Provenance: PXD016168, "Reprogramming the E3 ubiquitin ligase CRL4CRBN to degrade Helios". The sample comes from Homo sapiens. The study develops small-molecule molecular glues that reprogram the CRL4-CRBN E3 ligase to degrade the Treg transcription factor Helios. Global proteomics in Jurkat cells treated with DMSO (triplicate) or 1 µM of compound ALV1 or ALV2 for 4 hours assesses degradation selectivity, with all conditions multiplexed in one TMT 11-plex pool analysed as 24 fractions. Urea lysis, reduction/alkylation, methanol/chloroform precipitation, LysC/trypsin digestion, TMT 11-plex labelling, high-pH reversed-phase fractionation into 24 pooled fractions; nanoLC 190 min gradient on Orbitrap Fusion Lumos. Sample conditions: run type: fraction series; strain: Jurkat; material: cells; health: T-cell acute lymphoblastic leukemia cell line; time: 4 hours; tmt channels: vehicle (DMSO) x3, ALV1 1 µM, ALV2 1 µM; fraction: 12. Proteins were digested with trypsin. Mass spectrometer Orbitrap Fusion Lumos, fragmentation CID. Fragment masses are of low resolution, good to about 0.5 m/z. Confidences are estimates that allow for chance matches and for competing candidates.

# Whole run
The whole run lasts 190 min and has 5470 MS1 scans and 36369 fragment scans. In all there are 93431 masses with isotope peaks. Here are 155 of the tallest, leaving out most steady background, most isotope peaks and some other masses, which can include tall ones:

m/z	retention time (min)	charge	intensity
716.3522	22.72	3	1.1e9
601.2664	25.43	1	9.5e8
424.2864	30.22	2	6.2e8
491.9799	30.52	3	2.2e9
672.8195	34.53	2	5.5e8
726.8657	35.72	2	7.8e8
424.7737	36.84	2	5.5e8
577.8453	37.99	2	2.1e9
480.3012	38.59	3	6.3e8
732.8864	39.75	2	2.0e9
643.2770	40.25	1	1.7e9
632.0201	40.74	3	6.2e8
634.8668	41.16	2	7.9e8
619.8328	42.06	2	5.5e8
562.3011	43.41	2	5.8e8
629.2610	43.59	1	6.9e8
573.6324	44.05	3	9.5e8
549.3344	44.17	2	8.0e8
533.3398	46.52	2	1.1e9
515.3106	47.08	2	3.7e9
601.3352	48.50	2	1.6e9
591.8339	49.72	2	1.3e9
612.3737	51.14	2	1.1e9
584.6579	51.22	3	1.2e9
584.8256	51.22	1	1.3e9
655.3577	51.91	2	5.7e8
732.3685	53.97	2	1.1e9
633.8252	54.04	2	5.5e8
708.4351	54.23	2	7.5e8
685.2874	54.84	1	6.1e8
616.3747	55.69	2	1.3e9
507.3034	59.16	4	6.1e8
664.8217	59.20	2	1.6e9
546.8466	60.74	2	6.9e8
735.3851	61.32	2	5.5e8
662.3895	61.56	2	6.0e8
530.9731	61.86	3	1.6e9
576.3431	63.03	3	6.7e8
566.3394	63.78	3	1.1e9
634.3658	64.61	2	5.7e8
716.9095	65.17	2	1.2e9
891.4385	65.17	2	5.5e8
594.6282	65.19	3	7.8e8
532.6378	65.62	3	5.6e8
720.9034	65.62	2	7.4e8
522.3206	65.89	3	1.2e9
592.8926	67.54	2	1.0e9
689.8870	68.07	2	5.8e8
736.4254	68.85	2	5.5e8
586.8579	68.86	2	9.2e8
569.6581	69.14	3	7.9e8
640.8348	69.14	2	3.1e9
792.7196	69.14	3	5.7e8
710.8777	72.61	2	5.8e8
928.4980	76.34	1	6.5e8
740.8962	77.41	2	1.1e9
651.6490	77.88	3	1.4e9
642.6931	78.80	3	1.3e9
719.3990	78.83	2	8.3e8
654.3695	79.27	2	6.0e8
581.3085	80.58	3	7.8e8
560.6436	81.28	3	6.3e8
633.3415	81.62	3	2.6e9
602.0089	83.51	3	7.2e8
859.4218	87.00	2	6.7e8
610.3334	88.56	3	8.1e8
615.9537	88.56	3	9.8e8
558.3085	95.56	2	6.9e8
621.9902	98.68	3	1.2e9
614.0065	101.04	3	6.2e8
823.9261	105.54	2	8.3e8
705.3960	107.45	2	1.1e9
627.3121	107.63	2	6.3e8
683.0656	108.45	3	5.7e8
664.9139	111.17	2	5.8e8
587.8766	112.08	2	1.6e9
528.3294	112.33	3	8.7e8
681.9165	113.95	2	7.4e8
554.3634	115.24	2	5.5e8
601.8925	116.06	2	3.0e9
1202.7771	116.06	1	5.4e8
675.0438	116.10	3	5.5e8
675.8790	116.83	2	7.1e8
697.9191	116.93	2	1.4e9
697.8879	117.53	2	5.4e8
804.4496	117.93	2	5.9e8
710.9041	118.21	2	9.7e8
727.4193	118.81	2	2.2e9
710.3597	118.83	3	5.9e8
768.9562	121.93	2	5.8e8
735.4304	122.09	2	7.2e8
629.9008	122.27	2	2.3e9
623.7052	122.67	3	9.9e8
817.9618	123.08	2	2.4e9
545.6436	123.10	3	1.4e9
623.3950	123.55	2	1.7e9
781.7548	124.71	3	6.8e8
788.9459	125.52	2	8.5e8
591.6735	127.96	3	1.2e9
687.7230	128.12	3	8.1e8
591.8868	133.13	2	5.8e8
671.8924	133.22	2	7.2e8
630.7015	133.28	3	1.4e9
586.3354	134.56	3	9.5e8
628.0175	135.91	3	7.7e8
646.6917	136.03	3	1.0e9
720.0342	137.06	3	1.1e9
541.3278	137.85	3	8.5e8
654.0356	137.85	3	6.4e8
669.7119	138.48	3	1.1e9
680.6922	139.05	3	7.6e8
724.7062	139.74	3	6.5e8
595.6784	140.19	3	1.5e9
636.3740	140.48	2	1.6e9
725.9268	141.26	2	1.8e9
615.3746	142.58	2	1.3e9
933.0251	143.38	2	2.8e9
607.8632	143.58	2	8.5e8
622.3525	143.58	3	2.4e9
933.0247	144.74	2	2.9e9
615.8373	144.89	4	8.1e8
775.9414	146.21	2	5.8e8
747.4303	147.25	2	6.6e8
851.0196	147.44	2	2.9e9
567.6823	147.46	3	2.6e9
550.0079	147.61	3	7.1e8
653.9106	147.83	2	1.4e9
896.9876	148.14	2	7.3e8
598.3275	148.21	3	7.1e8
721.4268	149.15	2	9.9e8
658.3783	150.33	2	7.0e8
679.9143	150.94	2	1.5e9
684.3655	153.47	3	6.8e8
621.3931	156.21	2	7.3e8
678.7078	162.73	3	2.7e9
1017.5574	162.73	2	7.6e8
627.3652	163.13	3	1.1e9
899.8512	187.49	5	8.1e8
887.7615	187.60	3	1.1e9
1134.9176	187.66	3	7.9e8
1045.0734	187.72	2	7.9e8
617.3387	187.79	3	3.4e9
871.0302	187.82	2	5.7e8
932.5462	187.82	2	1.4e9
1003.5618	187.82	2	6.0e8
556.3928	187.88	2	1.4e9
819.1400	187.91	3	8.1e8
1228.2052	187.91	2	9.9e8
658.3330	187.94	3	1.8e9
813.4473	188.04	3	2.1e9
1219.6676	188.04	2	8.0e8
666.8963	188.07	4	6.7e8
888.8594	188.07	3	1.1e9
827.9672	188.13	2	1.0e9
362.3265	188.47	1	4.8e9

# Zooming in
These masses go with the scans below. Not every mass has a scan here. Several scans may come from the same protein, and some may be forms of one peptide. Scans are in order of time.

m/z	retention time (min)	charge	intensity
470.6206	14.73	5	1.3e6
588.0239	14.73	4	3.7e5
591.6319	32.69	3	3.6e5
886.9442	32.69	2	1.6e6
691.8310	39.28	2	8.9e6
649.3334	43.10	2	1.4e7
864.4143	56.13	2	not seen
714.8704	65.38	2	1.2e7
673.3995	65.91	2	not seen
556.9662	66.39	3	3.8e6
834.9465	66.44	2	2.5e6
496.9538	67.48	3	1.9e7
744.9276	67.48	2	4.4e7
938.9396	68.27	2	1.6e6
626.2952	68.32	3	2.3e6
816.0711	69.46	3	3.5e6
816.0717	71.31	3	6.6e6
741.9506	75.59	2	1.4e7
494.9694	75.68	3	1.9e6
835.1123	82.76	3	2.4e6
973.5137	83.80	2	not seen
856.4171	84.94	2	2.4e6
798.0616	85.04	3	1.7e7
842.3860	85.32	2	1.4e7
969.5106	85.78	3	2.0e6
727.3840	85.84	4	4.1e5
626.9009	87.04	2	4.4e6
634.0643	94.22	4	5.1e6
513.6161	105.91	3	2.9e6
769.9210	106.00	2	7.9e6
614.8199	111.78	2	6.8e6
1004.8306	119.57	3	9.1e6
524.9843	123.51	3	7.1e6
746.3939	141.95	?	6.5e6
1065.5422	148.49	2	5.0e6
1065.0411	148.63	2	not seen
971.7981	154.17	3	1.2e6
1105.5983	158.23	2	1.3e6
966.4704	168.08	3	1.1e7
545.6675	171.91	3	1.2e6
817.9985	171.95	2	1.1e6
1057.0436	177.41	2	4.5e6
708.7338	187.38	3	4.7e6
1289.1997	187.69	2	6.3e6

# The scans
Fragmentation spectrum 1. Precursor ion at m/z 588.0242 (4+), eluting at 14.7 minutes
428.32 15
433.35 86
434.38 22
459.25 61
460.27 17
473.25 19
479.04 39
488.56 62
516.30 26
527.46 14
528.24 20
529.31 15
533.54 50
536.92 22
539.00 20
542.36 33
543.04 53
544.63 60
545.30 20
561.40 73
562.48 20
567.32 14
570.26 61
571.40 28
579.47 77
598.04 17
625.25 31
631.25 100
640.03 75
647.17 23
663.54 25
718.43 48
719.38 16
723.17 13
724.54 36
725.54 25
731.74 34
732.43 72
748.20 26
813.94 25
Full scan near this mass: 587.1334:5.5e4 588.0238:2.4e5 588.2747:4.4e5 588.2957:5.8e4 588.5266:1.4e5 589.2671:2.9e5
Potential peptides: {"[TMT6plex]-NDSGDHSDHMHYYQGK[TMT6plex]": 0.99}
Source protein: RNA-binding protein 6 (RBM6, P78332)
Annotation:
  428.32 b6^2+
  433.35 y2
  434.38 y2 isotope
  459.25 b2
  460.27 b2 isotope
  488.56 b11^3+
  561.40 y3
  562.48 y3 isotope
  598.04 b9^2+
  631.25 y14^3+
  647.17 y8^2+
  663.54 b10^2+
  718.43 b5
  719.38 b5 isotope
  724.54 y4
  731.74 b11^2+
  748.20 y10^2+

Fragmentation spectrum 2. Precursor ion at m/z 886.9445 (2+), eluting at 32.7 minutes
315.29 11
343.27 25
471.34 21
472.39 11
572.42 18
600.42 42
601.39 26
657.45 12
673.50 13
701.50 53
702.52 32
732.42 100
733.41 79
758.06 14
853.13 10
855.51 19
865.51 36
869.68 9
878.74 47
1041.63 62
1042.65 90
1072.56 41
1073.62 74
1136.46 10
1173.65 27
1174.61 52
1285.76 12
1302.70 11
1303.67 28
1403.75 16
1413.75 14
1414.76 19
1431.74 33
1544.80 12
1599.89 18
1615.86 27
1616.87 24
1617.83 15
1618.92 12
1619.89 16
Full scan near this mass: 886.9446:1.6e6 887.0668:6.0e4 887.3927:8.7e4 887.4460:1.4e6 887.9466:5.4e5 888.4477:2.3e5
Potential peptides: {"[TMT6plex]-LQETPQDC[Carbamidomethyl]SGGPVR": 0.90}
Source protein: Histone-lysine N-methyltransferase 2D (KMT2D, O14686)
Annotation:
  315.29 a1
  343.27 b1
  471.34 b2
  572.42 y6 or a3
  600.42 b3
  673.50 a4
  701.50 b4
  702.52 b4 isotope
  732.42 y7
  1041.63 b7
  1072.56 y10
  1173.65 y11
  1302.70 y12
  1413.75 y13-NH3

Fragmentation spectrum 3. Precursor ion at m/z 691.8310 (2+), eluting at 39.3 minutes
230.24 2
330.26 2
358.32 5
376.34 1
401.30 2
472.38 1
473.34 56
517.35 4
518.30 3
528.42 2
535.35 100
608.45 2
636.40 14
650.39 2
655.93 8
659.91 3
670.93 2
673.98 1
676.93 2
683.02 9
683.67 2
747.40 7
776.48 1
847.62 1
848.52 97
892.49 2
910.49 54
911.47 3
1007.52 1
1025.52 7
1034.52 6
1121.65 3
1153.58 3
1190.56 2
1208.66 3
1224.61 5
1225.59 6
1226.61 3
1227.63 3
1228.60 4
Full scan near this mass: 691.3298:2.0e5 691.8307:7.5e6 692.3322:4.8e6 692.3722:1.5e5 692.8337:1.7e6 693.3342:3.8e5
Potential peptides: {"[TMT6plex]-QDYPDWSSR": 0.99}
Source protein: Histone-lysine N-methyltransferase 2D (KMT2D, O14686)
Annotation:
  330.26 a1
  358.32 b1
  473.34 b2
  517.35 y4-H2O
  535.35 y4
  608.45 a3
  636.40 b3
  683.02 prec-H2O^2+
  747.40 y6
  848.52 b5
  892.49 y7-H2O
  910.49 y7
  911.47 y7 isotope
  1007.52 y8-H2O
  1025.52 y8
  1034.52 b6
  1121.65 b7
  1190.56 b8-H2O
  1208.66 b8

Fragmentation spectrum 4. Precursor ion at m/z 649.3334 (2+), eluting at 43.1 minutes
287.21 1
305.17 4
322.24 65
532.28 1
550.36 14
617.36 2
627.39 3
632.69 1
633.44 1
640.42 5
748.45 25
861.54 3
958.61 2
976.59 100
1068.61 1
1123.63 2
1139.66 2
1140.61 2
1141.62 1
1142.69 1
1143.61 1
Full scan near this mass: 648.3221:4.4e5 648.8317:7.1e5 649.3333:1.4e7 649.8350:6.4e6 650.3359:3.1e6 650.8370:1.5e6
Potential peptides: {"[TMT6plex]-GSGTTDLDFR": 0.99}
Source protein: RNA-binding protein 6 (RBM6, P78332)
Annotation:
  305.17 y2-NH3
  322.24 y2
  550.36 y4
  633.44 b5
  640.42 prec-H2O^2+
  748.45 b6
  861.54 b7
  976.59 b8
  1123.63 b9

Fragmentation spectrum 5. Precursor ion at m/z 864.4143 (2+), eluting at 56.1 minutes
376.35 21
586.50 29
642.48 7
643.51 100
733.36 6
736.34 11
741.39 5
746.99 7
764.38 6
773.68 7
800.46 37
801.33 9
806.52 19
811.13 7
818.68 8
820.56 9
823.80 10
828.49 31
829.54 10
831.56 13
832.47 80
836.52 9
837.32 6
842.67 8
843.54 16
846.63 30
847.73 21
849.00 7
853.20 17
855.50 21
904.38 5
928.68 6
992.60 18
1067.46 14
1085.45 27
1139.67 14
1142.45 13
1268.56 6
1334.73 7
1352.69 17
Potential peptides: {"LGC[Carbamidomethyl]EEM[Oxidation]EGYGPLK[TMT6plex]": 0.99}
Source protein: 3-phosphoinositide-dependent protein kinase 1 (PDPK1, O15530) (or a close relative)
Annotation:
  376.35 y1
  586.50 y3
  643.51 y4
  736.34 b6
  806.52 y5
  846.63 y6-NH3
  855.50 prec-H2O^2+
  904.38 b8-H2O
  992.60 y7
  1067.46 b9-H2O
  1085.45 b9
  1139.67 y8
  1142.45 b10
  1268.56 y9
  1334.73 b12-H2O
  1352.69 b12

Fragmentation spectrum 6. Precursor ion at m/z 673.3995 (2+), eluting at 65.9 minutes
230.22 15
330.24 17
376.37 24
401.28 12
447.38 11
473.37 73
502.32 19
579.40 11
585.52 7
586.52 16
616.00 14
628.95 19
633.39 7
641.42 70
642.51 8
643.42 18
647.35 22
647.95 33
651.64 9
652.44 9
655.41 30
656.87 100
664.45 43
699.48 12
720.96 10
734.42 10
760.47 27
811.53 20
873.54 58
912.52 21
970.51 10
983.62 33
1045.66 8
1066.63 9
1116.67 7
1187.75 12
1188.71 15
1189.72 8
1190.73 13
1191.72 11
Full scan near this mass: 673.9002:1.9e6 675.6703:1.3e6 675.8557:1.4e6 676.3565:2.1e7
Potential peptides: {"[TMT6plex]-AC[Carbamidomethyl]GEIIPK[TMT6plex]": 0.99}
Source protein: Ubiquitin carboxyl-terminal hydrolase 37 (USP37, Q86T82)
Annotation:
  376.37 y1
  473.37 y2
  586.52 y3
  647.35 b4
  664.45 prec-H2O^2+
  699.48 y4
  760.47 b5
  811.53 y5-NH3
  873.54 b6
  970.51 b7
  1045.66 y7

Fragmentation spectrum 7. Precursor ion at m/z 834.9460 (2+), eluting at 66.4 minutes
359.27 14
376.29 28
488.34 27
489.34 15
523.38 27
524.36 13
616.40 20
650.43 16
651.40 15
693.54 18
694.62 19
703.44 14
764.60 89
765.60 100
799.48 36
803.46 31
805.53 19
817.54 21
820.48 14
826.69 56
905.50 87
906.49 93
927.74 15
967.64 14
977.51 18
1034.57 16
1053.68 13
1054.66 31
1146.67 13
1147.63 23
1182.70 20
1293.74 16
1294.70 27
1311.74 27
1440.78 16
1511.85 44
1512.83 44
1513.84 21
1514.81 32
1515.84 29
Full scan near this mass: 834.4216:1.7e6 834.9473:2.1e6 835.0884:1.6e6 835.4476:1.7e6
Potential peptides: {"[TMT6plex]-EEQSSDAGLFK[TMT6plex]": 0.99}
Source protein: RNA-binding protein 6 (RBM6, P78332)
Annotation:
  359.27 b1
  376.29 y1
  488.34 b2
  523.38 y2
  616.40 b3
  693.54 y4
  703.44 b4
  764.60 y5
  905.50 b6
  1053.68 y8
  1146.67 b9
  1293.74 b10 or y10-NH3

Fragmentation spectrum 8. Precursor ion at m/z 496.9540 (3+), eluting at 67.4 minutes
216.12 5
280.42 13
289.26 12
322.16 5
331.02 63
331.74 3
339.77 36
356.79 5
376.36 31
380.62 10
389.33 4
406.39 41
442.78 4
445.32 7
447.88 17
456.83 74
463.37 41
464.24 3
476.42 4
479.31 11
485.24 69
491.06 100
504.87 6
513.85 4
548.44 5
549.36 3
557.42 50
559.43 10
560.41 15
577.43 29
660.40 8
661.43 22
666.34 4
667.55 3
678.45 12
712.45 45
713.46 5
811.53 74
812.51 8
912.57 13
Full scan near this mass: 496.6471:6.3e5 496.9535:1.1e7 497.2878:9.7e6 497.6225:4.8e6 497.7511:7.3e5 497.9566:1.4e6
Potential peptides: {"[TMT6plex]-VYGYVTNSK[TMT6plex]": 0.99}
Source protein: Trafficking protein particle complex subunit 2-like protein (TRAPPC2L, Q9UL33)
Annotation:
  289.26 y3^2+
  339.77 y4^2+
  356.79 b4^2+
  376.36 y1
  389.33 y5^2+
  406.39 b5^2+
  445.32 y2-H2O
  447.88 b6-H2O^2+
  456.83 b6^2+
  463.37 y2
  464.24 y2 isotope
  491.06 prec-H2O^3+
  504.87 b7-H2O^2+
  513.85 b7^2+
  548.44 b8-H2O^2+
  557.42 b8^2+
  559.43 y3-H2O
  560.41 y3-NH3
  577.43 y3
  660.40 y4-H2O
  661.43 y4-NH3
  678.45 y4
  712.45 b4
  713.46 b4 isotope
  811.53 b5
  812.51 b5 isotope
  912.57 b6

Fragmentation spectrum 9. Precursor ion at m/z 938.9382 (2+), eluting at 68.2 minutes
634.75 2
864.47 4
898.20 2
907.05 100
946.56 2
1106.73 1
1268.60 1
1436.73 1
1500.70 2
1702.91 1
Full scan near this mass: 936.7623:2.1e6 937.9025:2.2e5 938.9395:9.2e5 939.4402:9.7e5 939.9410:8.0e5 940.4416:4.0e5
Potential peptides: {"[TMT6plex]-FSC[Carbamidomethyl]M[Oxidation]C[Carbamidomethyl]PQGYQVVR": 0.90}
Source protein: EGF-containing fibulin-like extracellular matrix protein 1 (EFEMP1, Q12805)
Annotation:
  946.56 y8
  1500.70 y12
  1702.91 b12

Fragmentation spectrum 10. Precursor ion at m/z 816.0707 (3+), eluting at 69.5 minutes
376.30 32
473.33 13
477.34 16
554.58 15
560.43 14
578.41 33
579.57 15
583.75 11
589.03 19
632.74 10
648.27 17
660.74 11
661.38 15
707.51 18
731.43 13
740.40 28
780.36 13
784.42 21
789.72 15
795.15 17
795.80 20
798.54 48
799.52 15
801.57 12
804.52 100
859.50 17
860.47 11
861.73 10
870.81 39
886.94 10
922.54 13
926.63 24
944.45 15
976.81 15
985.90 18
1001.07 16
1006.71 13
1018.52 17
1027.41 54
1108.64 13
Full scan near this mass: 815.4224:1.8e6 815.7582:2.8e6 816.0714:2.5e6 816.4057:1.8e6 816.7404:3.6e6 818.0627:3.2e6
Potential peptides: {"[TMT6plex]-SENGLEFTSSGS[Formyl]ANTETTK[TMT6plex]": 0.30, "[TMT6plex]-SENGLEFTS[Formyl]SGSANTETTK[TMT6plex]": 0.20, "[TMT6plex]-SENGLEFTSS[Formyl]GSANTETTK[TMT6plex]": 0.20, "[TMT6plex]-SENGLEFT[Formyl]SSGSANTETTK[TMT6plex]": 0.10}
Same sequence; the site is what is uncertain.
Source protein: Non-selective voltage-gated ion channel VDAC1 (VDAC1, P21796), if the peptide is right
Annotation for the first candidate:
  376.30 y1
  477.34 y2
  560.43 y3-H2O or b3
  578.41 y3
  579.57 y3 isotope
  589.03 b9-H2O^2+
  707.51 y4
  859.50 b6
  860.47 b6 isotope
  870.81 b15^2+
  922.54 y6
  944.45 y16^2+
  1001.07 y17^2+
  1108.64 y8

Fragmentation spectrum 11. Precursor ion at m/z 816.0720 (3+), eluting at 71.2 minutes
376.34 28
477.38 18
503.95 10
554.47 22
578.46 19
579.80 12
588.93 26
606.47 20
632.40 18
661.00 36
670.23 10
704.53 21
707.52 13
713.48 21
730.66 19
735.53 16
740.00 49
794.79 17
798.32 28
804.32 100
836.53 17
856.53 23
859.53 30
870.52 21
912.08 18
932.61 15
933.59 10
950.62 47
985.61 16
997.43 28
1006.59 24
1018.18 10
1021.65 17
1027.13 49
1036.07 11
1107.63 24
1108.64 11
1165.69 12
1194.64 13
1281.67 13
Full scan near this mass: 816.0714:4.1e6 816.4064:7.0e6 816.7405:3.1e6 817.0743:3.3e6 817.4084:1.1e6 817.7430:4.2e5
Potential peptides: {"[TMT6plex]-SENGLEFTSSGSANT[Formyl]ETTK[TMT6plex]": 0.45, "[TMT6plex]-SENGLEFTSSGSANTET[Formyl]TK[TMT6plex]": 0.40}
Same sequence; the site is what is uncertain.
Source protein: Non-selective voltage-gated ion channel VDAC1 (VDAC1, P21796)
Annotation for the first candidate:
  376.34 y1
  477.38 y2
  503.95 b7^2+
  578.46 y3
  588.93 b9-H2O^2+
  632.40 b10-H2O^2+
  661.00 b11-H2O^2+
  670.23 b11^2+ or y11^2+
  704.53 b12-H2O^2+
  707.52 y4
  713.48 b5-NH3 or b12^2+
  740.00 b13-H2O^2+
  794.79 y13^2+
  836.53 y5
  859.53 b6
  870.52 b15^2+
  932.61 y6-H2O
  950.62 y6
  985.61 b17^2+
  1006.59 b7
  1021.65 y7
  1027.13 b18-H2O^2+
  1036.07 b18^2+
  1107.63 b8
  1108.64 y8
  1165.69 y9
  1194.64 b9
  1281.67 b10

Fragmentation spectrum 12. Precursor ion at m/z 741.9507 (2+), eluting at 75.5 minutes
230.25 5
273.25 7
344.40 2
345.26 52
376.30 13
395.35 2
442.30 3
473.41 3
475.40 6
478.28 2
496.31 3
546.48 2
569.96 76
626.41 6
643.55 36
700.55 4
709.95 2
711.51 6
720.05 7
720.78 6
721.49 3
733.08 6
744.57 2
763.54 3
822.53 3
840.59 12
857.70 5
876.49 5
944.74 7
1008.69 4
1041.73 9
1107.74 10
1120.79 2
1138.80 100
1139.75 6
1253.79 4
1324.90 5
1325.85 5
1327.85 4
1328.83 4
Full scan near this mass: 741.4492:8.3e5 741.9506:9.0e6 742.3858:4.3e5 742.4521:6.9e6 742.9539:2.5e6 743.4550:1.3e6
Potential peptides: {"[TMT6plex]-DPPSITPAVK[TMT6plex]": 0.99}
Source protein: Chromatin assembly factor 1 subunit B (CHAF1B, Q13112)
Annotation:
  345.26 b1
  376.30 y1
  442.30 b2
  475.40 y2
  546.48 y3
  569.96 y9^2+
  626.41 b4
  643.55 y4
  711.51 a5
  721.49 b5-H2O
  733.08 prec-H2O^2+
  744.57 y5
  822.53 b6-H2O
  840.59 b6
  857.70 y6
  944.74 y7
  1008.69 b8
  1041.73 y8
  1107.74 b9
  1120.79 y9-H2O
  1138.80 y9
  1139.75 y9 isotope

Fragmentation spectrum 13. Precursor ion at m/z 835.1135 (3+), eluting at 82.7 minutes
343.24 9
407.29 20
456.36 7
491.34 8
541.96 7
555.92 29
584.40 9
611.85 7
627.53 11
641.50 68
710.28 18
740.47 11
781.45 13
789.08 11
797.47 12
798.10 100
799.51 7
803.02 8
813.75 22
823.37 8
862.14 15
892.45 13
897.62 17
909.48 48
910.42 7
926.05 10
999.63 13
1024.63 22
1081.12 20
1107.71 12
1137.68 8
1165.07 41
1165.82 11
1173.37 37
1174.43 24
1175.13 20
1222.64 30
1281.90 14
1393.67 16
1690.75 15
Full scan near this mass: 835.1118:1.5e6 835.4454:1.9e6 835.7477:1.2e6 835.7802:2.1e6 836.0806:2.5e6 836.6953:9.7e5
Potential peptides: {"[TMT6plex]-ILK[TMT6plex]PAEGNPTDQAGFSEDR": 0.99}
Source protein: Ankyrin repeat and LEM domain-containing protein 2 (ANKLE2, Q86XL3)
Annotation:
  343.24 b1
  407.29 b3^2+
  456.36 b2
  491.34 b5^2+
  555.92 b6^2+
  584.40 b7^2+
  611.85 y11^2+
  641.50 b8^2+
  710.28 y6
  740.47 b10^2+
  781.45 y7
  789.08 b11-H2O^2+ or y15-NH3^2+
  797.47 y15^2+
  798.10 b11^2+
  813.75 b3
  862.14 b12^2+
  892.45 y8-NH3
  897.62 b13^2+
  909.48 y8
  910.42 y8 isotope
  926.05 b14^2+
  999.63 b15^2+
  1024.63 y17^2+ or y9
  1081.12 y18^2+
  1107.71 b17^2+
  1165.07 b18^2+
  1222.64 y11
  1281.90 b8
  1393.67 y13
  1690.75 y16

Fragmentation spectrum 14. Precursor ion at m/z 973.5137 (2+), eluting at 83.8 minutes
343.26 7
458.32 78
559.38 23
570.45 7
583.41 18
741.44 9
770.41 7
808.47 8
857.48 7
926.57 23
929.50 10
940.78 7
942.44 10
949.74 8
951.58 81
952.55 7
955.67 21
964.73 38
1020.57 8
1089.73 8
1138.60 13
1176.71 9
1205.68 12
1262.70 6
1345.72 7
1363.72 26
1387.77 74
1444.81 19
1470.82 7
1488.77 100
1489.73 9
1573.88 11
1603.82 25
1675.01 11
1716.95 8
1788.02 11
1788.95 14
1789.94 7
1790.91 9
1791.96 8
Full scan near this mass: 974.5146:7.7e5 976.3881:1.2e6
Potential peptides: {"[TMT6plex]-LDTPNSYGQGTPLTPR": 0.99}
Source protein: Histone-lysine N-methyltransferase SETD1B (SETD1B, Q9UPS6)
Annotation:
  343.26 b1
  458.32 b2
  559.38 b3
  583.41 y5
  741.44 y7
  770.41 b5
  857.48 b6
  926.57 y9
  964.73 prec-H2O^2+
  1020.57 b7
  1089.73 y10
  1176.71 y11
  1205.68 b9
  1262.70 b10
  1345.72 b11-H2O
  1363.72 b11
  1387.77 y13
  1470.82 y14-H2O
  1488.77 y14
  1489.73 y14 isotope
  1573.88 b13
  1603.82 y15
  1675.01 b14

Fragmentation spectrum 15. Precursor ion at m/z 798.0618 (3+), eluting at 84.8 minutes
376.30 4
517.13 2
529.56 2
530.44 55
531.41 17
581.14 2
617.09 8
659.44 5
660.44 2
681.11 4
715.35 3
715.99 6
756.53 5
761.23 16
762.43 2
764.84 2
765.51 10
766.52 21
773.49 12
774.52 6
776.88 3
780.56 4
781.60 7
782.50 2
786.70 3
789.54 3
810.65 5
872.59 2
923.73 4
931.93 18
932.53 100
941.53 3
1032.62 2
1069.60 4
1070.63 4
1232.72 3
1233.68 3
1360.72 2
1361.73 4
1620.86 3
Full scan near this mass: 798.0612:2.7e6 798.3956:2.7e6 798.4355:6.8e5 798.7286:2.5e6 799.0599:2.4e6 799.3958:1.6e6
Potential peptides: {"[TMT6plex]-TSSYLC[Carbamidomethyl]QYQC[Carbamidomethyl]VNEPGK[TMT6plex]": 0.99}
Source protein: EGF-containing fibulin-like extracellular matrix protein 1 (EFEMP1, Q12805)
Annotation:
  376.30 y1
  530.44 y3
  531.41 y3 isotope
  581.14 y8^2+
  617.09 b8^2+
  659.44 y4
  660.44 y4 isotope
  681.11 b9^2+
  756.53 y5-NH3
  761.23 b10^2+
  773.49 y5
  774.52 y5 isotope
  781.60 b5
  782.50 b5 isotope
  810.65 b11^2+
  872.59 y6
  931.93 b13^2+
  941.53 b6
  1032.62 y7
  1069.60 b7
  1232.72 b8
  1360.72 b9

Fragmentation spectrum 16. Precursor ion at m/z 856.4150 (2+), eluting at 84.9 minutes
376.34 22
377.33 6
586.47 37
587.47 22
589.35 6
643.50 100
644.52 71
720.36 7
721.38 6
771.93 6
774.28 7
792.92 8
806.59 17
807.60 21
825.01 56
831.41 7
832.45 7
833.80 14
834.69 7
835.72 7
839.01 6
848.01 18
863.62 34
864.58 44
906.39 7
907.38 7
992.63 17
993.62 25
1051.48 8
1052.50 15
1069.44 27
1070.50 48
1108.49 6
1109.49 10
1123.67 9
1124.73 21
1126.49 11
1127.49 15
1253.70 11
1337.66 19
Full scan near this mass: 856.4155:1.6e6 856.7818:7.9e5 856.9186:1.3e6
Relative to scan 5, this peptide measures about 16.00 Da lighter. Shared peaks include that scan's y1, y3, y4, y5 and y7. Moved by the same mass: that scan's b6 to 720.36, b9 to 1069.44, b10 to 1126.49, y8 to 1123.67.
Potential peptides: {"LGC[Carbamidomethyl]EEMEGYGPLK[TMT6plex]": 0.99}
Source protein: 3-phosphoinositide-dependent protein kinase 1 (PDPK1, O15530) (or a close relative)
Annotation:
  376.34 y1
  377.33 y1 isotope
  586.47 y3
  589.35 b5
  643.50 y4
  720.36 b6
  806.59 y5
  831.41 b7-H2O
  863.62 y6
  906.39 b8
  992.63 y7
  1051.48 b9-H2O
  1069.44 b9
  1108.49 b10-H2O
  1109.49 b10-NH3
  1123.67 y8
  1126.49 b10

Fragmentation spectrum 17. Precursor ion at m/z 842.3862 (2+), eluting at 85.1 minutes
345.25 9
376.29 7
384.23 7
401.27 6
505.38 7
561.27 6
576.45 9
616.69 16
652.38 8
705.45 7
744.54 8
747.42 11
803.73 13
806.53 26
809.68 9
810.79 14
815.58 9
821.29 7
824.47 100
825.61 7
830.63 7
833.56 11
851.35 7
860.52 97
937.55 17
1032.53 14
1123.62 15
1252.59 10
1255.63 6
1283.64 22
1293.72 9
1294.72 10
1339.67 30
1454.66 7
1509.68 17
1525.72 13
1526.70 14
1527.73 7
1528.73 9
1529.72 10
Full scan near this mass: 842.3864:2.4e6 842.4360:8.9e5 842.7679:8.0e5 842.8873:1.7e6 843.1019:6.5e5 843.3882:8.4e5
Potential peptides: {"[TMT6plex]-DSGYGDIWC[Carbamidomethyl]PER": 0.99}
Source protein: LIM domain only protein 7 (LMO7, Q8WWI1)
Annotation:
  345.25 b1
  384.23 y3-NH3
  401.27 y3
  561.27 y4
  652.38 b4
  747.42 y5
  806.53 b6-H2O
  824.47 b6
  825.61 b6 isotope
  833.56 prec-H2O^2+
  860.52 y6
  937.55 b7
  1032.53 y8
  1123.62 b8
  1252.59 y10
  1255.63 a9
  1283.64 b9
  1339.67 y11
  1509.68 b11

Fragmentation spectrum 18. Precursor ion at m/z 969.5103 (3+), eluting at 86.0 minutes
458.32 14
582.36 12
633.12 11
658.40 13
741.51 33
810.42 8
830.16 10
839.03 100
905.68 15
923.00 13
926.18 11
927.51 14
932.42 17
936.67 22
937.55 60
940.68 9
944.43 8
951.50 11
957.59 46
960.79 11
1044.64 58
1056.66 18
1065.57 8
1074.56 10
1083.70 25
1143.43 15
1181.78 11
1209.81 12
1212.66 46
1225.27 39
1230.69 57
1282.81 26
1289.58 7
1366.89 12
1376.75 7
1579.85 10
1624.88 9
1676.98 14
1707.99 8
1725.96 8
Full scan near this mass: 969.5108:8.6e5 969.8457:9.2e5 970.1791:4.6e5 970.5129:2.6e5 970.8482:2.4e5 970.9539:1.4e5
Potential peptides: {"[TMT6plex]-VEPADSVESSPPSITHSPQNELK[TMT6plex]": 0.99}
Source protein: Zinc finger protein 800 (ZNF800, Q2TB10)
Annotation:
  458.32 b2
  741.51 b5
  810.42 b6-H2O
  830.16 y13-H2O^2+
  839.03 y13^2+
  923.00 b16-H2O^2+
  926.18 y15^2+
  927.51 b7
  932.42 b16^2+
  957.59 y6
  1044.64 y7
  1056.66 b8
  1074.56 y18-H2O^2+
  1083.70 y18^2+
  1181.78 y8
  1209.81 b21^2+
  1212.66 b10-H2O
  1225.27 y21^2+
  1230.69 b10
  1282.81 y9
  1289.58 y22^2+
  1579.85 y12
  1624.88 b14
  1676.98 y13
  1707.99 b15-H2O
  1725.96 b15

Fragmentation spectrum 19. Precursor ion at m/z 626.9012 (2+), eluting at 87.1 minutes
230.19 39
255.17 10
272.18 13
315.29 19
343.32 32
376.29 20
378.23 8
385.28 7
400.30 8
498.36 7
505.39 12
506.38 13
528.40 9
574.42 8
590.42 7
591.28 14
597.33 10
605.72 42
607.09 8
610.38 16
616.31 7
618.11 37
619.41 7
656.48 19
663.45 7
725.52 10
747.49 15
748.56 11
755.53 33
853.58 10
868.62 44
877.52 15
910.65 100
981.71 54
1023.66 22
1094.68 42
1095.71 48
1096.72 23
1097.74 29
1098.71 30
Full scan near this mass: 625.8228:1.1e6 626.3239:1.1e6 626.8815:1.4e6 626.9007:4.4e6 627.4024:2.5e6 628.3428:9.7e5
Potential peptides: {"[TMT6plex]-IGQQVIIPR": 0.99}
Source protein: Ubiquitin carboxyl-terminal hydrolase 37 (USP37, Q86T82)
Annotation:
  255.17 y2-NH3
  272.18 y2
  315.29 a1
  343.32 b1
  385.28 y3
  400.30 b2
  498.36 y4
  528.40 b3
  597.33 y5
  618.11 prec-H2O^2+
  656.48 b4
  725.52 y6
  755.53 b5
  853.58 y7
  868.62 b6
  910.65 y8
  981.71 b7

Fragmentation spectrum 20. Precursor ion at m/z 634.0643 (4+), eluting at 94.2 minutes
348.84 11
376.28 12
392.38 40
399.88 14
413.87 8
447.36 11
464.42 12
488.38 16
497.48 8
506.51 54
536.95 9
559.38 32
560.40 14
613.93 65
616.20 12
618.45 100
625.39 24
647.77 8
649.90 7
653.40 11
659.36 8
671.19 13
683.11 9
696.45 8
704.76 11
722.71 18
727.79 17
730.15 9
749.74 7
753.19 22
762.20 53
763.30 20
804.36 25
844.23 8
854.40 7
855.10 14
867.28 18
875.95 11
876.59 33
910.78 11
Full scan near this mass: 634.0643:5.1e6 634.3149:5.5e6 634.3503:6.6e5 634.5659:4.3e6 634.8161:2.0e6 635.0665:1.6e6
Potential peptides: {"[TMT6plex]-TGPM[Oxidation]GHTYGFIDLDSHAEALR": 0.99}
Source protein: RNA-binding protein 6 (RBM6, P78332)
Annotation:
  348.84 y6^2+
  392.38 y7^2+
  464.42 b7^2+
  488.38 y4
  506.51 y9^2+
  559.38 y5
  560.40 y5 isotope
  647.77 b10^2+
  696.45 y6
  704.76 b11^2+
  722.71 y13^2+
  762.20 b12^2+
  804.36 y14^2+
  854.40 y15^2+
  875.95 b14^2+

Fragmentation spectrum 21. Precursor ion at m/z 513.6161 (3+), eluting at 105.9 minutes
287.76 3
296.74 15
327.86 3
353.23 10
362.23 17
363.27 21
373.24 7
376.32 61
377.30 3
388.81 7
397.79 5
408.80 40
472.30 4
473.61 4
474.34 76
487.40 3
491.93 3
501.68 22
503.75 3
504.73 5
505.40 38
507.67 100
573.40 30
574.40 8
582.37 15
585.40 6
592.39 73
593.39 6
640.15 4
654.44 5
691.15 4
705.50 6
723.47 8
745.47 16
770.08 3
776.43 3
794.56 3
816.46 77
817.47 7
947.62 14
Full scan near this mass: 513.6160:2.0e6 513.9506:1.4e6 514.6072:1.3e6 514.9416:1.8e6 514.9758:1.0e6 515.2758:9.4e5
Potential peptides: {"[TMT6plex]-IELC[Carbamidomethyl]AMSEK[TMT6plex]": 0.99}
Source protein: SWI/SNF-related matrix-associated actin-dependent regulator of chromatin subfamily A containing DEAD/H box 1 (SMARCAD1, Q9H4L7)
Annotation:
  296.74 y3^2+
  353.23 y4-H2O^2+
  362.23 y4^2+
  373.24 b4^2+
  376.32 y1
  377.30 y1 isotope
  388.81 y5-H2O^2+
  397.79 y5^2+
  408.80 b5^2+
  472.30 b2
  474.34 b6^2+
  487.40 y2-H2O
  505.40 y2
  507.67 prec-H2O^3+
  573.40 b8-H2O^2+
  582.37 b8^2+
  585.40 b3
  592.39 y3
  593.39 y3 isotope
  723.47 y4
  745.47 b4
  776.43 y5-H2O
  794.56 y5
  816.46 b5
  817.47 b5 isotope
  947.62 b6

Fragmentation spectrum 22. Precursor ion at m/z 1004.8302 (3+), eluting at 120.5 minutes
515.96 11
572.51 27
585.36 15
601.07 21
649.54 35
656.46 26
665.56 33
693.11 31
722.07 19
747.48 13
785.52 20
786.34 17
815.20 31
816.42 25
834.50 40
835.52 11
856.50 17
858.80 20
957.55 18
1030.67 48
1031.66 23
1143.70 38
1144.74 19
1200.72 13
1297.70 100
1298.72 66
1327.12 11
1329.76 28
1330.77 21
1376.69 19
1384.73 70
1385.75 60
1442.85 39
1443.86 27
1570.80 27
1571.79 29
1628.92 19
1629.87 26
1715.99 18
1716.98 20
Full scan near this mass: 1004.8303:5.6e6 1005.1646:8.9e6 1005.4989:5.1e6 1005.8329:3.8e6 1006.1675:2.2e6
Potential peptides: {"[TMT6plex]-AEETSSPVIGELWSPDQTAEASHVSR": 0.99}
Source protein: Ankyrin repeat and LEM domain-containing protein 2 (ANKLE2, Q86XL3)
Annotation:
  515.96 b8^2+
  572.51 b9^2+
  585.36 y5
  601.07 y11^2+ or b10^2+
  649.54 y12^2+
  656.46 y6
  665.56 b11^2+
  693.11 y13^2+
  722.07 b12^2+
  747.48 b5
  785.52 y7
  815.20 b13^2+
  834.50 b6
  835.52 b6 isotope
  856.50 y8
  858.80 b14^2+
  957.55 y9
  1030.67 b8
  1031.66 b8 isotope
  1143.70 b9
  1144.74 b9 isotope
  1200.72 b10 or y11
  1297.70 y12
  1298.72 y12 isotope
  1327.12 b23^2+
  1329.76 b11
  1330.77 b11 isotope
  1384.73 y13
  1385.75 y13 isotope
  1442.85 b12
  1443.86 b12 isotope
  1570.80 y14
  1571.79 y14 isotope
  1628.92 b13
  1715.99 b14
  1716.98 b14 isotope

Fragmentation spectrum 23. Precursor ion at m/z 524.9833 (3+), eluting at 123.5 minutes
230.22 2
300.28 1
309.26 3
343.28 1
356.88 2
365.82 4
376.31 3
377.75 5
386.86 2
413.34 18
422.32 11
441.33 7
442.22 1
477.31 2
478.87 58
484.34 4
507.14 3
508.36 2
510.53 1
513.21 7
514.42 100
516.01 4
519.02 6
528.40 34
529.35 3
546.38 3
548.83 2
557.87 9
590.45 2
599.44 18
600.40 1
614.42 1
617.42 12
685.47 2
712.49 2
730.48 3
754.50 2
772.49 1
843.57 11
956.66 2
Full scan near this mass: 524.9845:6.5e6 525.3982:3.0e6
Potential peptides: {"[TMT6plex]-AEALASAIAST[Dehydrated]K[TMT6plex]": 0.75, "[TMT6plex]-AEALASAIAS[Dehydrated]TK[TMT6plex]": 0.10}
Same sequence; the site is what is uncertain.
Source protein: Armadillo repeat-containing protein 1 (ARMC1, Q9NVT9)
Annotation for the first candidate:
  309.26 y4^2+
  365.82 y5^2+
  376.31 y1
  377.75 b6-H2O^2+
  413.34 b7-H2O^2+
  422.32 b7^2+
  441.33 y2-H2O
  442.22 y2-H2O isotope
  478.87 b8^2+
  514.42 b9^2+
  519.02 prec-H2O^3+
  546.38 y3
  548.83 b10-H2O^2+
  557.87 b10^2+
  590.45 b11-H2O^2+
  599.44 b11^2+ or y4-H2O
  614.42 b4
  617.42 y4
  685.47 b5
  730.48 y5
  772.49 b6
  843.57 b7
  956.66 b8

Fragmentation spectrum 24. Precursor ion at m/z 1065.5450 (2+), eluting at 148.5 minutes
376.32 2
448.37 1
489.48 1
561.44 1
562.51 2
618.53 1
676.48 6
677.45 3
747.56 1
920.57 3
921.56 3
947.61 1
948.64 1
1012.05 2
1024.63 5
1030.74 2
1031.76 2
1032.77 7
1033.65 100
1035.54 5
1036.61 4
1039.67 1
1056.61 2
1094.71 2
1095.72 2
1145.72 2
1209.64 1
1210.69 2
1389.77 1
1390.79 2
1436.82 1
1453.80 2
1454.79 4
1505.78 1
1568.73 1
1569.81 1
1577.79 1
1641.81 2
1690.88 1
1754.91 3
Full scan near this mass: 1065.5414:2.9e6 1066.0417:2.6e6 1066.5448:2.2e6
Potential peptides: {"[TMT6plex]-AFLDEDDM[Oxidation]SLEEIK[TMT6plex] picked at isotope +1": 0.90}
Source protein: Ankyrin repeat and LEM domain-containing protein 2 (ANKLE2, Q86XL3)
Annotation:
  376.32 y1
  448.37 b2
  489.48 y2
  561.44 b3
  618.53 y3
  676.48 b4
  677.45 b4 isotope
  747.56 y4
  920.57 b6
  947.61 y6
  1035.54 b7
  1036.61 b7 isotope

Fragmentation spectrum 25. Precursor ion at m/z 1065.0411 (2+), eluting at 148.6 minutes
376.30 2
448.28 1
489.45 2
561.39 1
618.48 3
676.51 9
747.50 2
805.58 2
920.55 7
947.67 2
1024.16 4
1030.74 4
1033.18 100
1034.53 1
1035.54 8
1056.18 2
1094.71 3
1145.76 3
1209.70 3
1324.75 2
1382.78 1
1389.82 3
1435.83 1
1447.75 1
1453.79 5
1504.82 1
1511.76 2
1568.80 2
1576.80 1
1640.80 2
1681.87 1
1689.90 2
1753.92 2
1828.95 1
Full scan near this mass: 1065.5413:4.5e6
Potential peptides: {"[TMT6plex]-AFLDEDDM[Oxidation]SLEEIK[TMT6plex]": 0.99}
Source protein: Ankyrin repeat and LEM domain-containing protein 2 (ANKLE2, Q86XL3)
Annotation:
  376.30 y1
  489.45 y2
  618.48 y3
  676.51 b4
  747.50 y4
  920.55 b6
  947.67 y6
  1035.54 b7
  1056.18 prec-H2O^2+
  1094.71 y7
  1209.70 y8
  1382.78 b10
  1453.79 y10
  1511.76 b11
  1640.80 b12
  1753.92 b13

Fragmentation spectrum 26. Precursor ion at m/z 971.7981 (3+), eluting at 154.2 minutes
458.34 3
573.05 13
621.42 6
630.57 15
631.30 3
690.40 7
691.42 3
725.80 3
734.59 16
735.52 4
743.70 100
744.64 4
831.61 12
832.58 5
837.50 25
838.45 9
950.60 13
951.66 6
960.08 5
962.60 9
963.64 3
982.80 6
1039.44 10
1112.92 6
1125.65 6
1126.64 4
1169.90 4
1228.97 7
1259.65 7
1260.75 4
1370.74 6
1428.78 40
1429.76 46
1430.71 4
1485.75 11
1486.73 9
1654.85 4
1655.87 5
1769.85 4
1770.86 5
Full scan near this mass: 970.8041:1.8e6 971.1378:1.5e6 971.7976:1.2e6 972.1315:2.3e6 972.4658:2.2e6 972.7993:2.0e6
Potential peptides: {"[TMT6plex]-VEYPIMYSTDPEN[Deamidated]GHIFNC[Carbamidomethyl]IQR": 0.98}
Source protein: Glutathione S-transferase 3, mitochondrial (MGST3, O14880)
Annotation:
  458.34 b2
  573.05 y9^2+
  621.42 b3
  630.57 y10^2+
  690.40 y5
  691.42 y5 isotope
  734.59 y12-H2O^2+
  743.70 y12^2+
  831.61 b5
  832.58 b5 isotope
  837.50 y6
  838.45 y6 isotope
  950.60 y7
  951.66 y7 isotope
  962.60 b6
  963.64 b6 isotope
  982.80 b15^2+
  1039.44 b16^2+
  1125.65 b7
  1169.90 b18^2+
  1228.97 y20^2+
  1259.65 y10
  1260.75 y10 isotope
  1428.78 b10
  1485.75 y12
  1486.73 y12 isotope
  1654.85 b12
  1655.87 b12 isotope
  1769.85 b13
  1770.86 y15-H2O

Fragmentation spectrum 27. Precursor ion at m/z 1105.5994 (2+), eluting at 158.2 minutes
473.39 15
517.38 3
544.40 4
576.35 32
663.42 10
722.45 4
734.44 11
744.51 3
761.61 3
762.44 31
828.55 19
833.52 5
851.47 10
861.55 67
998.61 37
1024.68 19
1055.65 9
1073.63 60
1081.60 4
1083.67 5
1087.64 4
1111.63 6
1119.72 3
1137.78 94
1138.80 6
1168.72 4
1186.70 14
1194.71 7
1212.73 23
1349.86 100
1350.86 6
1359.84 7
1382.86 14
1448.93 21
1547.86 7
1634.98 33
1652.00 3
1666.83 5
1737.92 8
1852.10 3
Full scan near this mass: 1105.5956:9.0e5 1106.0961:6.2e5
Potential peptides: {"[TMT6plex]-GSSDSVVPDLPVPTISAPSR": 0.90}
Source protein: LIM domain only protein 7 (LMO7, Q8WWI1)
Annotation:
  517.38 y5
  576.35 b4
  663.42 b5
  734.44 a6
  744.51 b6-H2O
  762.44 b6
  828.55 y8
  833.52 a7
  861.55 b7
  1024.68 y10
  1055.65 b9-H2O
  1073.63 b9
  1119.72 y11-H2O
  1137.78 y11
  1138.80 y11 isotope
  1168.72 b10-H2O
  1186.70 b10
  1349.86 y13
  1350.86 y13 isotope
  1382.86 b12
  1448.93 y14
  1547.86 y15
  1634.98 y16
  1852.10 b17

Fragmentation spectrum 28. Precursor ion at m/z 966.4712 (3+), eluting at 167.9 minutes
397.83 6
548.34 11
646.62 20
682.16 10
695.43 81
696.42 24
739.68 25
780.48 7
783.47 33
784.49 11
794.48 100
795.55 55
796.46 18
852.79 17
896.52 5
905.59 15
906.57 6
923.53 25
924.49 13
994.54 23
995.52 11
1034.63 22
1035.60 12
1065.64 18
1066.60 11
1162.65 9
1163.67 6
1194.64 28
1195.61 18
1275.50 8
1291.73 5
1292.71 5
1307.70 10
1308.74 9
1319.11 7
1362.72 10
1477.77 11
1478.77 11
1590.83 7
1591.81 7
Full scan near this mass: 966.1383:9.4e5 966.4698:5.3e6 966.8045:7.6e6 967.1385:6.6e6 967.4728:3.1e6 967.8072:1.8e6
Potential peptides: {"[TMT6plex]-C[Carbamidomethyl]SAFPLEQEADLIEAAEPGGPHSSR": 0.99}
Source protein: Ankyrin repeat and LEM domain-containing protein 2 (ANKLE2, Q86XL3)
Annotation:
  397.83 y8^2+
  548.34 b3
  646.62 b9^2+
  682.16 b10^2+
  695.43 b4
  696.42 b4 isotope
  739.68 b11^2+
  794.48 y8
  795.55 y8 isotope
  852.79 b13^2+
  905.59 b6
  923.53 y9
  924.49 y9 isotope
  994.54 y10
  995.52 y10 isotope
  1034.63 b7
  1035.60 b7 isotope
  1065.64 y11
  1066.60 y11 isotope
  1162.65 b8
  1163.67 b8 isotope
  1194.64 y12
  1195.61 y12 isotope
  1275.50 b22^2+
  1291.73 b9
  1292.71 b9 isotope
  1307.70 y13
  1308.74 y13 isotope
  1319.11 b23^2+
  1362.72 b10
  1477.77 b11
  1478.77 b11 isotope
  1590.83 b12
  1591.81 b12 isotope

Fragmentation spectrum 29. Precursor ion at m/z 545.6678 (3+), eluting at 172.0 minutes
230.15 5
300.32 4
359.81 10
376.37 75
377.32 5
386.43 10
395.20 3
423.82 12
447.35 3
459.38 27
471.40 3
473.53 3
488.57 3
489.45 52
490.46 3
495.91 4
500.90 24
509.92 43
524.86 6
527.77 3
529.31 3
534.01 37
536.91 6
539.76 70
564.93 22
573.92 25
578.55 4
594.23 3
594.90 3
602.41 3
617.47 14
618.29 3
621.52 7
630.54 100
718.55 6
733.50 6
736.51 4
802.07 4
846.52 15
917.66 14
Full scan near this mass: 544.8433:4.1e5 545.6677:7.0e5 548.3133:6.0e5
Potential peptides: {"[TMT6plex]-IADFGLATQLK[TMT6plex]": 0.99}
Source protein: Serine/threonine-protein kinase PLK4 (PLK4, O00444)
Annotation:
  359.81 y4^2+
  376.37 y1
  377.32 y1 isotope
  386.43 a2 or y5-H2O^2+
  423.82 b6^2+
  459.38 b7^2+
  489.45 y2
  490.46 y2 isotope
  500.90 b8-H2O^2+
  509.92 b8^2+
  529.31 b3
  539.76 prec-H2O^3+
  564.93 b9-H2O^2+
  573.92 b9^2+
  602.41 y9-H2O^2+
  617.47 y3
  618.29 y3 isotope
  621.52 b10-H2O^2+
  630.54 b10^2+
  718.55 y4
  733.50 b5
  846.52 b6
  917.66 b7

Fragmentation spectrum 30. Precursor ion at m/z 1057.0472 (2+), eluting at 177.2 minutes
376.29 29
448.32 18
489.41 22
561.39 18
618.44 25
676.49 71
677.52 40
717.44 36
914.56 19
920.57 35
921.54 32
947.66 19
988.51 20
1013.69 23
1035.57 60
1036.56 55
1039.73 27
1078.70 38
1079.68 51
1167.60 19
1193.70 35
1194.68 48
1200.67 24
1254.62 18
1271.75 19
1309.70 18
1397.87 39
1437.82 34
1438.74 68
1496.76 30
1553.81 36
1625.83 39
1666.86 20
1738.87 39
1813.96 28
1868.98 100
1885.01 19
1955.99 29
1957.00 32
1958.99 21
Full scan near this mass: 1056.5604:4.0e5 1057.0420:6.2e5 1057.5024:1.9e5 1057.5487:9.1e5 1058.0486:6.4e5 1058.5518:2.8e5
Relative to scan 25, the neutral mass is about 15.99 Da lighter. Shared peaks include scan 25's b4, b6, b7, y1, y2, y3 and y6. Moved by the same mass: that scan's y7 to 1078.70, y8 to 1193.70, y10 to 1437.82.
Potential peptides: {"[TMT6plex]-AFLDEDDMSLEEIK[TMT6plex]": 0.99}
Source protein: Ankyrin repeat and LEM domain-containing protein 2 (ANKLE2, Q86XL3)
Annotation:
  376.29 y1
  448.32 b2
  489.41 y2
  561.39 b3
  618.44 y3
  676.49 b4
  677.52 b4 isotope
  920.57 b6
  947.66 y6
  1035.57 b7
  1078.70 y7
  1193.70 y8
  1437.82 y10

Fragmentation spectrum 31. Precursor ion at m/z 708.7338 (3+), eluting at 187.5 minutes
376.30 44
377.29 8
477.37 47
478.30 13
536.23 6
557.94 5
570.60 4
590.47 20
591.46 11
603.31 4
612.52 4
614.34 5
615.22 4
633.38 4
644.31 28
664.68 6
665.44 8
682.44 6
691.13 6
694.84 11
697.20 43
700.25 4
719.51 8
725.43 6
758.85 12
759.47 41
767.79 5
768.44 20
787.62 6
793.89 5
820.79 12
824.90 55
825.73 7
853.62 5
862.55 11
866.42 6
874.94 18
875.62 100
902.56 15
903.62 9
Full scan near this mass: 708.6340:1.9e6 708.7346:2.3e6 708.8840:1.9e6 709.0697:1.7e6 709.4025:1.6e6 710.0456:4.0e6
Potential peptides: {"[TMT6plex]-TITELDPASFTEITK[TMT6plex]": 0.99}
Source protein: Ubiquitin carboxyl-terminal hydrolase 37 (USP37, Q86T82)
Annotation:
  376.30 y1
  377.29 y1 isotope
  477.37 y2
  478.30 y2 isotope
  590.47 y3
  719.51 y4
  758.85 b12-H2O^2+
  787.62 b5
  824.90 b13^2+
  874.94 b14^2+
  902.56 b6
  903.62 b6 isotope

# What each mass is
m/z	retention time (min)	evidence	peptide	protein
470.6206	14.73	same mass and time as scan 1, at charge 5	[TMT6plex]-NDSGDHSDHMHYYQGK[TMT6plex]	RBM6
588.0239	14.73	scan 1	[TMT6plex]-NDSGDHSDHMHYYQGK[TMT6plex]	RBM6
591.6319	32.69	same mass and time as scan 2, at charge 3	[TMT6plex]-LQETPQDC[Carbamidomethyl]SGGPVR	KMT2D
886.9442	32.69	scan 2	[TMT6plex]-LQETPQDC[Carbamidomethyl]SGGPVR	KMT2D
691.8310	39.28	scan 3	[TMT6plex]-QDYPDWSSR	KMT2D
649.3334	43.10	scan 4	[TMT6plex]-GSGTTDLDFR	RBM6
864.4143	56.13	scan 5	LGC[Carbamidomethyl]EEM[Oxidation]EGYGPLK[TMT6plex]	PDPK1 (or a close relative)
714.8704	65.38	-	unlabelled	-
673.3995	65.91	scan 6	[TMT6plex]-AC[Carbamidomethyl]GEIIPK[TMT6plex]	USP37
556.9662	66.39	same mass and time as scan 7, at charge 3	[TMT6plex]-EEQSSDAGLFK[TMT6plex]	RBM6
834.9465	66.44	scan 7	[TMT6plex]-EEQSSDAGLFK[TMT6plex]	RBM6
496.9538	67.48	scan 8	[TMT6plex]-VYGYVTNSK[TMT6plex]	TRAPPC2L
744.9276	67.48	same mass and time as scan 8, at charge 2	[TMT6plex]-VYGYVTNSK[TMT6plex]	TRAPPC2L
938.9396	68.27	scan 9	[TMT6plex]-FSC[Carbamidomethyl]M[Oxidation]C[Carbamidomethyl]PQGYQVVR	EFEMP1
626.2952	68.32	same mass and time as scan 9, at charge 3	[TMT6plex]-FSC[Carbamidomethyl]M[Oxidation]C[Carbamidomethyl]PQGYQVVR	EFEMP1
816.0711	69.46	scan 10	[TMT6plex]-SENGLEFTSSGS[Formyl]ANTETTK[TMT6plex] (only a guess)	VDAC1, if the peptide is right
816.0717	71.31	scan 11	[TMT6plex]-SENGLEFTSSGSANT[Formyl]ETTK[TMT6plex] (site uncertain)	VDAC1
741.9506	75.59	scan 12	[TMT6plex]-DPPSITPAVK[TMT6plex]	CHAF1B
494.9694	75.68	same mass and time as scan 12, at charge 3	[TMT6plex]-DPPSITPAVK[TMT6plex]	CHAF1B
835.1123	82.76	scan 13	[TMT6plex]-ILK[TMT6plex]PAEGNPTDQAGFSEDR	ANKLE2
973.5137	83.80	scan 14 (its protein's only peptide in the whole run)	[TMT6plex]-LDTPNSYGQGTPLTPR	SETD1B (rests on one peptide)
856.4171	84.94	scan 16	LGC[Carbamidomethyl]EEMEGYGPLK[TMT6plex]	PDPK1 (or a close relative)
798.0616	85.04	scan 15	[TMT6plex]-TSSYLC[Carbamidomethyl]QYQC[Carbamidomethyl]VNEPGK[TMT6plex]	EFEMP1
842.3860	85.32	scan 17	[TMT6plex]-DSGYGDIWC[Carbamidomethyl]PER	LMO7
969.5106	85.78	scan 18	[TMT6plex]-VEPADSVESSPPSITHSPQNELK[TMT6plex]	ZNF800
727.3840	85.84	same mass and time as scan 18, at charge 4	[TMT6plex]-VEPADSVESSPPSITHSPQNELK[TMT6plex]	ZNF800
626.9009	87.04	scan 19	[TMT6plex]-IGQQVIIPR	USP37
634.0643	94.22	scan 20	[TMT6plex]-TGPM[Oxidation]GHTYGFIDLDSHAEALR	RBM6
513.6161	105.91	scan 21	[TMT6plex]-IELC[Carbamidomethyl]AMSEK[TMT6plex]	SMARCAD1
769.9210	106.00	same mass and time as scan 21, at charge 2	[TMT6plex]-IELC[Carbamidomethyl]AMSEK[TMT6plex]	SMARCAD1
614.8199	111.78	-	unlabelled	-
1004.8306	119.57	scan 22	[TMT6plex]-AEETSSPVIGELWSPDQTAEASHVSR	ANKLE2
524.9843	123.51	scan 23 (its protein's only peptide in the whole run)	[TMT6plex]-AEALASAIAST[Dehydrated]K[TMT6plex] (site uncertain)	ARMC1 (rests on one peptide)
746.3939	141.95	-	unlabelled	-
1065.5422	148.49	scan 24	[TMT6plex]-AFLDEDDM[Oxidation]SLEEIK[TMT6plex] picked at isotope +1	ANKLE2
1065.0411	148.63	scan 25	[TMT6plex]-AFLDEDDM[Oxidation]SLEEIK[TMT6plex]	ANKLE2
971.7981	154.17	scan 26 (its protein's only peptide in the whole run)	[TMT6plex]-VEYPIMYSTDPEN[Deamidated]GHIFNC[Carbamidomethyl]IQR	MGST3 (rests on one peptide)
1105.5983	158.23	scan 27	[TMT6plex]-GSSDSVVPDLPVPTISAPSR	LMO7
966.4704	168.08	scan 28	[TMT6plex]-C[Carbamidomethyl]SAFPLEQEADLIEAAEPGGPHSSR	ANKLE2
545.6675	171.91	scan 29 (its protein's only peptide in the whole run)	[TMT6plex]-IADFGLATQLK[TMT6plex]	PLK4 (rests on one peptide)
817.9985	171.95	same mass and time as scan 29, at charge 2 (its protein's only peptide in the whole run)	[TMT6plex]-IADFGLATQLK[TMT6plex]	PLK4 (rests on one peptide)
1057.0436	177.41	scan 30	[TMT6plex]-AFLDEDDMSLEEIK[TMT6plex]	ANKLE2
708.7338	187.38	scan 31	[TMT6plex]-TITELDPASFTEITK[TMT6plex]	USP37
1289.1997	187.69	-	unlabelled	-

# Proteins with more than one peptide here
- Scans 1, 4, 7 and 20: 4 peptides of RNA-binding protein 6 (RBM6, P78332). These scans cover residues 239-248, 376-386, 694-714 and 744-759 of its 1123 residues.
- Scans 2 and 3: 2 peptides of Histone-lysine N-methyltransferase 2D (KMT2D, O14686). These scans cover residues 51-64 and 2033-2041 of its 5537 residues.
- Scans 6, 19 and 31: 3 peptides of Ubiquitin carboxyl-terminal hydrolase 37 (USP37, Q86T82). These scans cover residues 491-498, 578-586 and 762-776 of its 979 residues.
- Scans 9 and 15: 2 peptides of EGF-containing fibulin-like extracellular matrix protein 1 (EFEMP1, Q12805). These scans cover residues 300-328 of its 493 residues.
- Scans 13, 22, 24, 25, 28 and 30: 4 peptides of Ankyrin repeat and LEM domain-containing protein 2 (ANKLE2, Q86XL3). These scans cover residues 137-155, 483-508, 639-652 and 674-698 of its 938 residues.
- Scans 17 and 27: 2 peptides of LIM domain only protein 7 (LMO7, Q8WWI1). These scans cover residues 220-231 and 1203-1222 of its 1683 residues.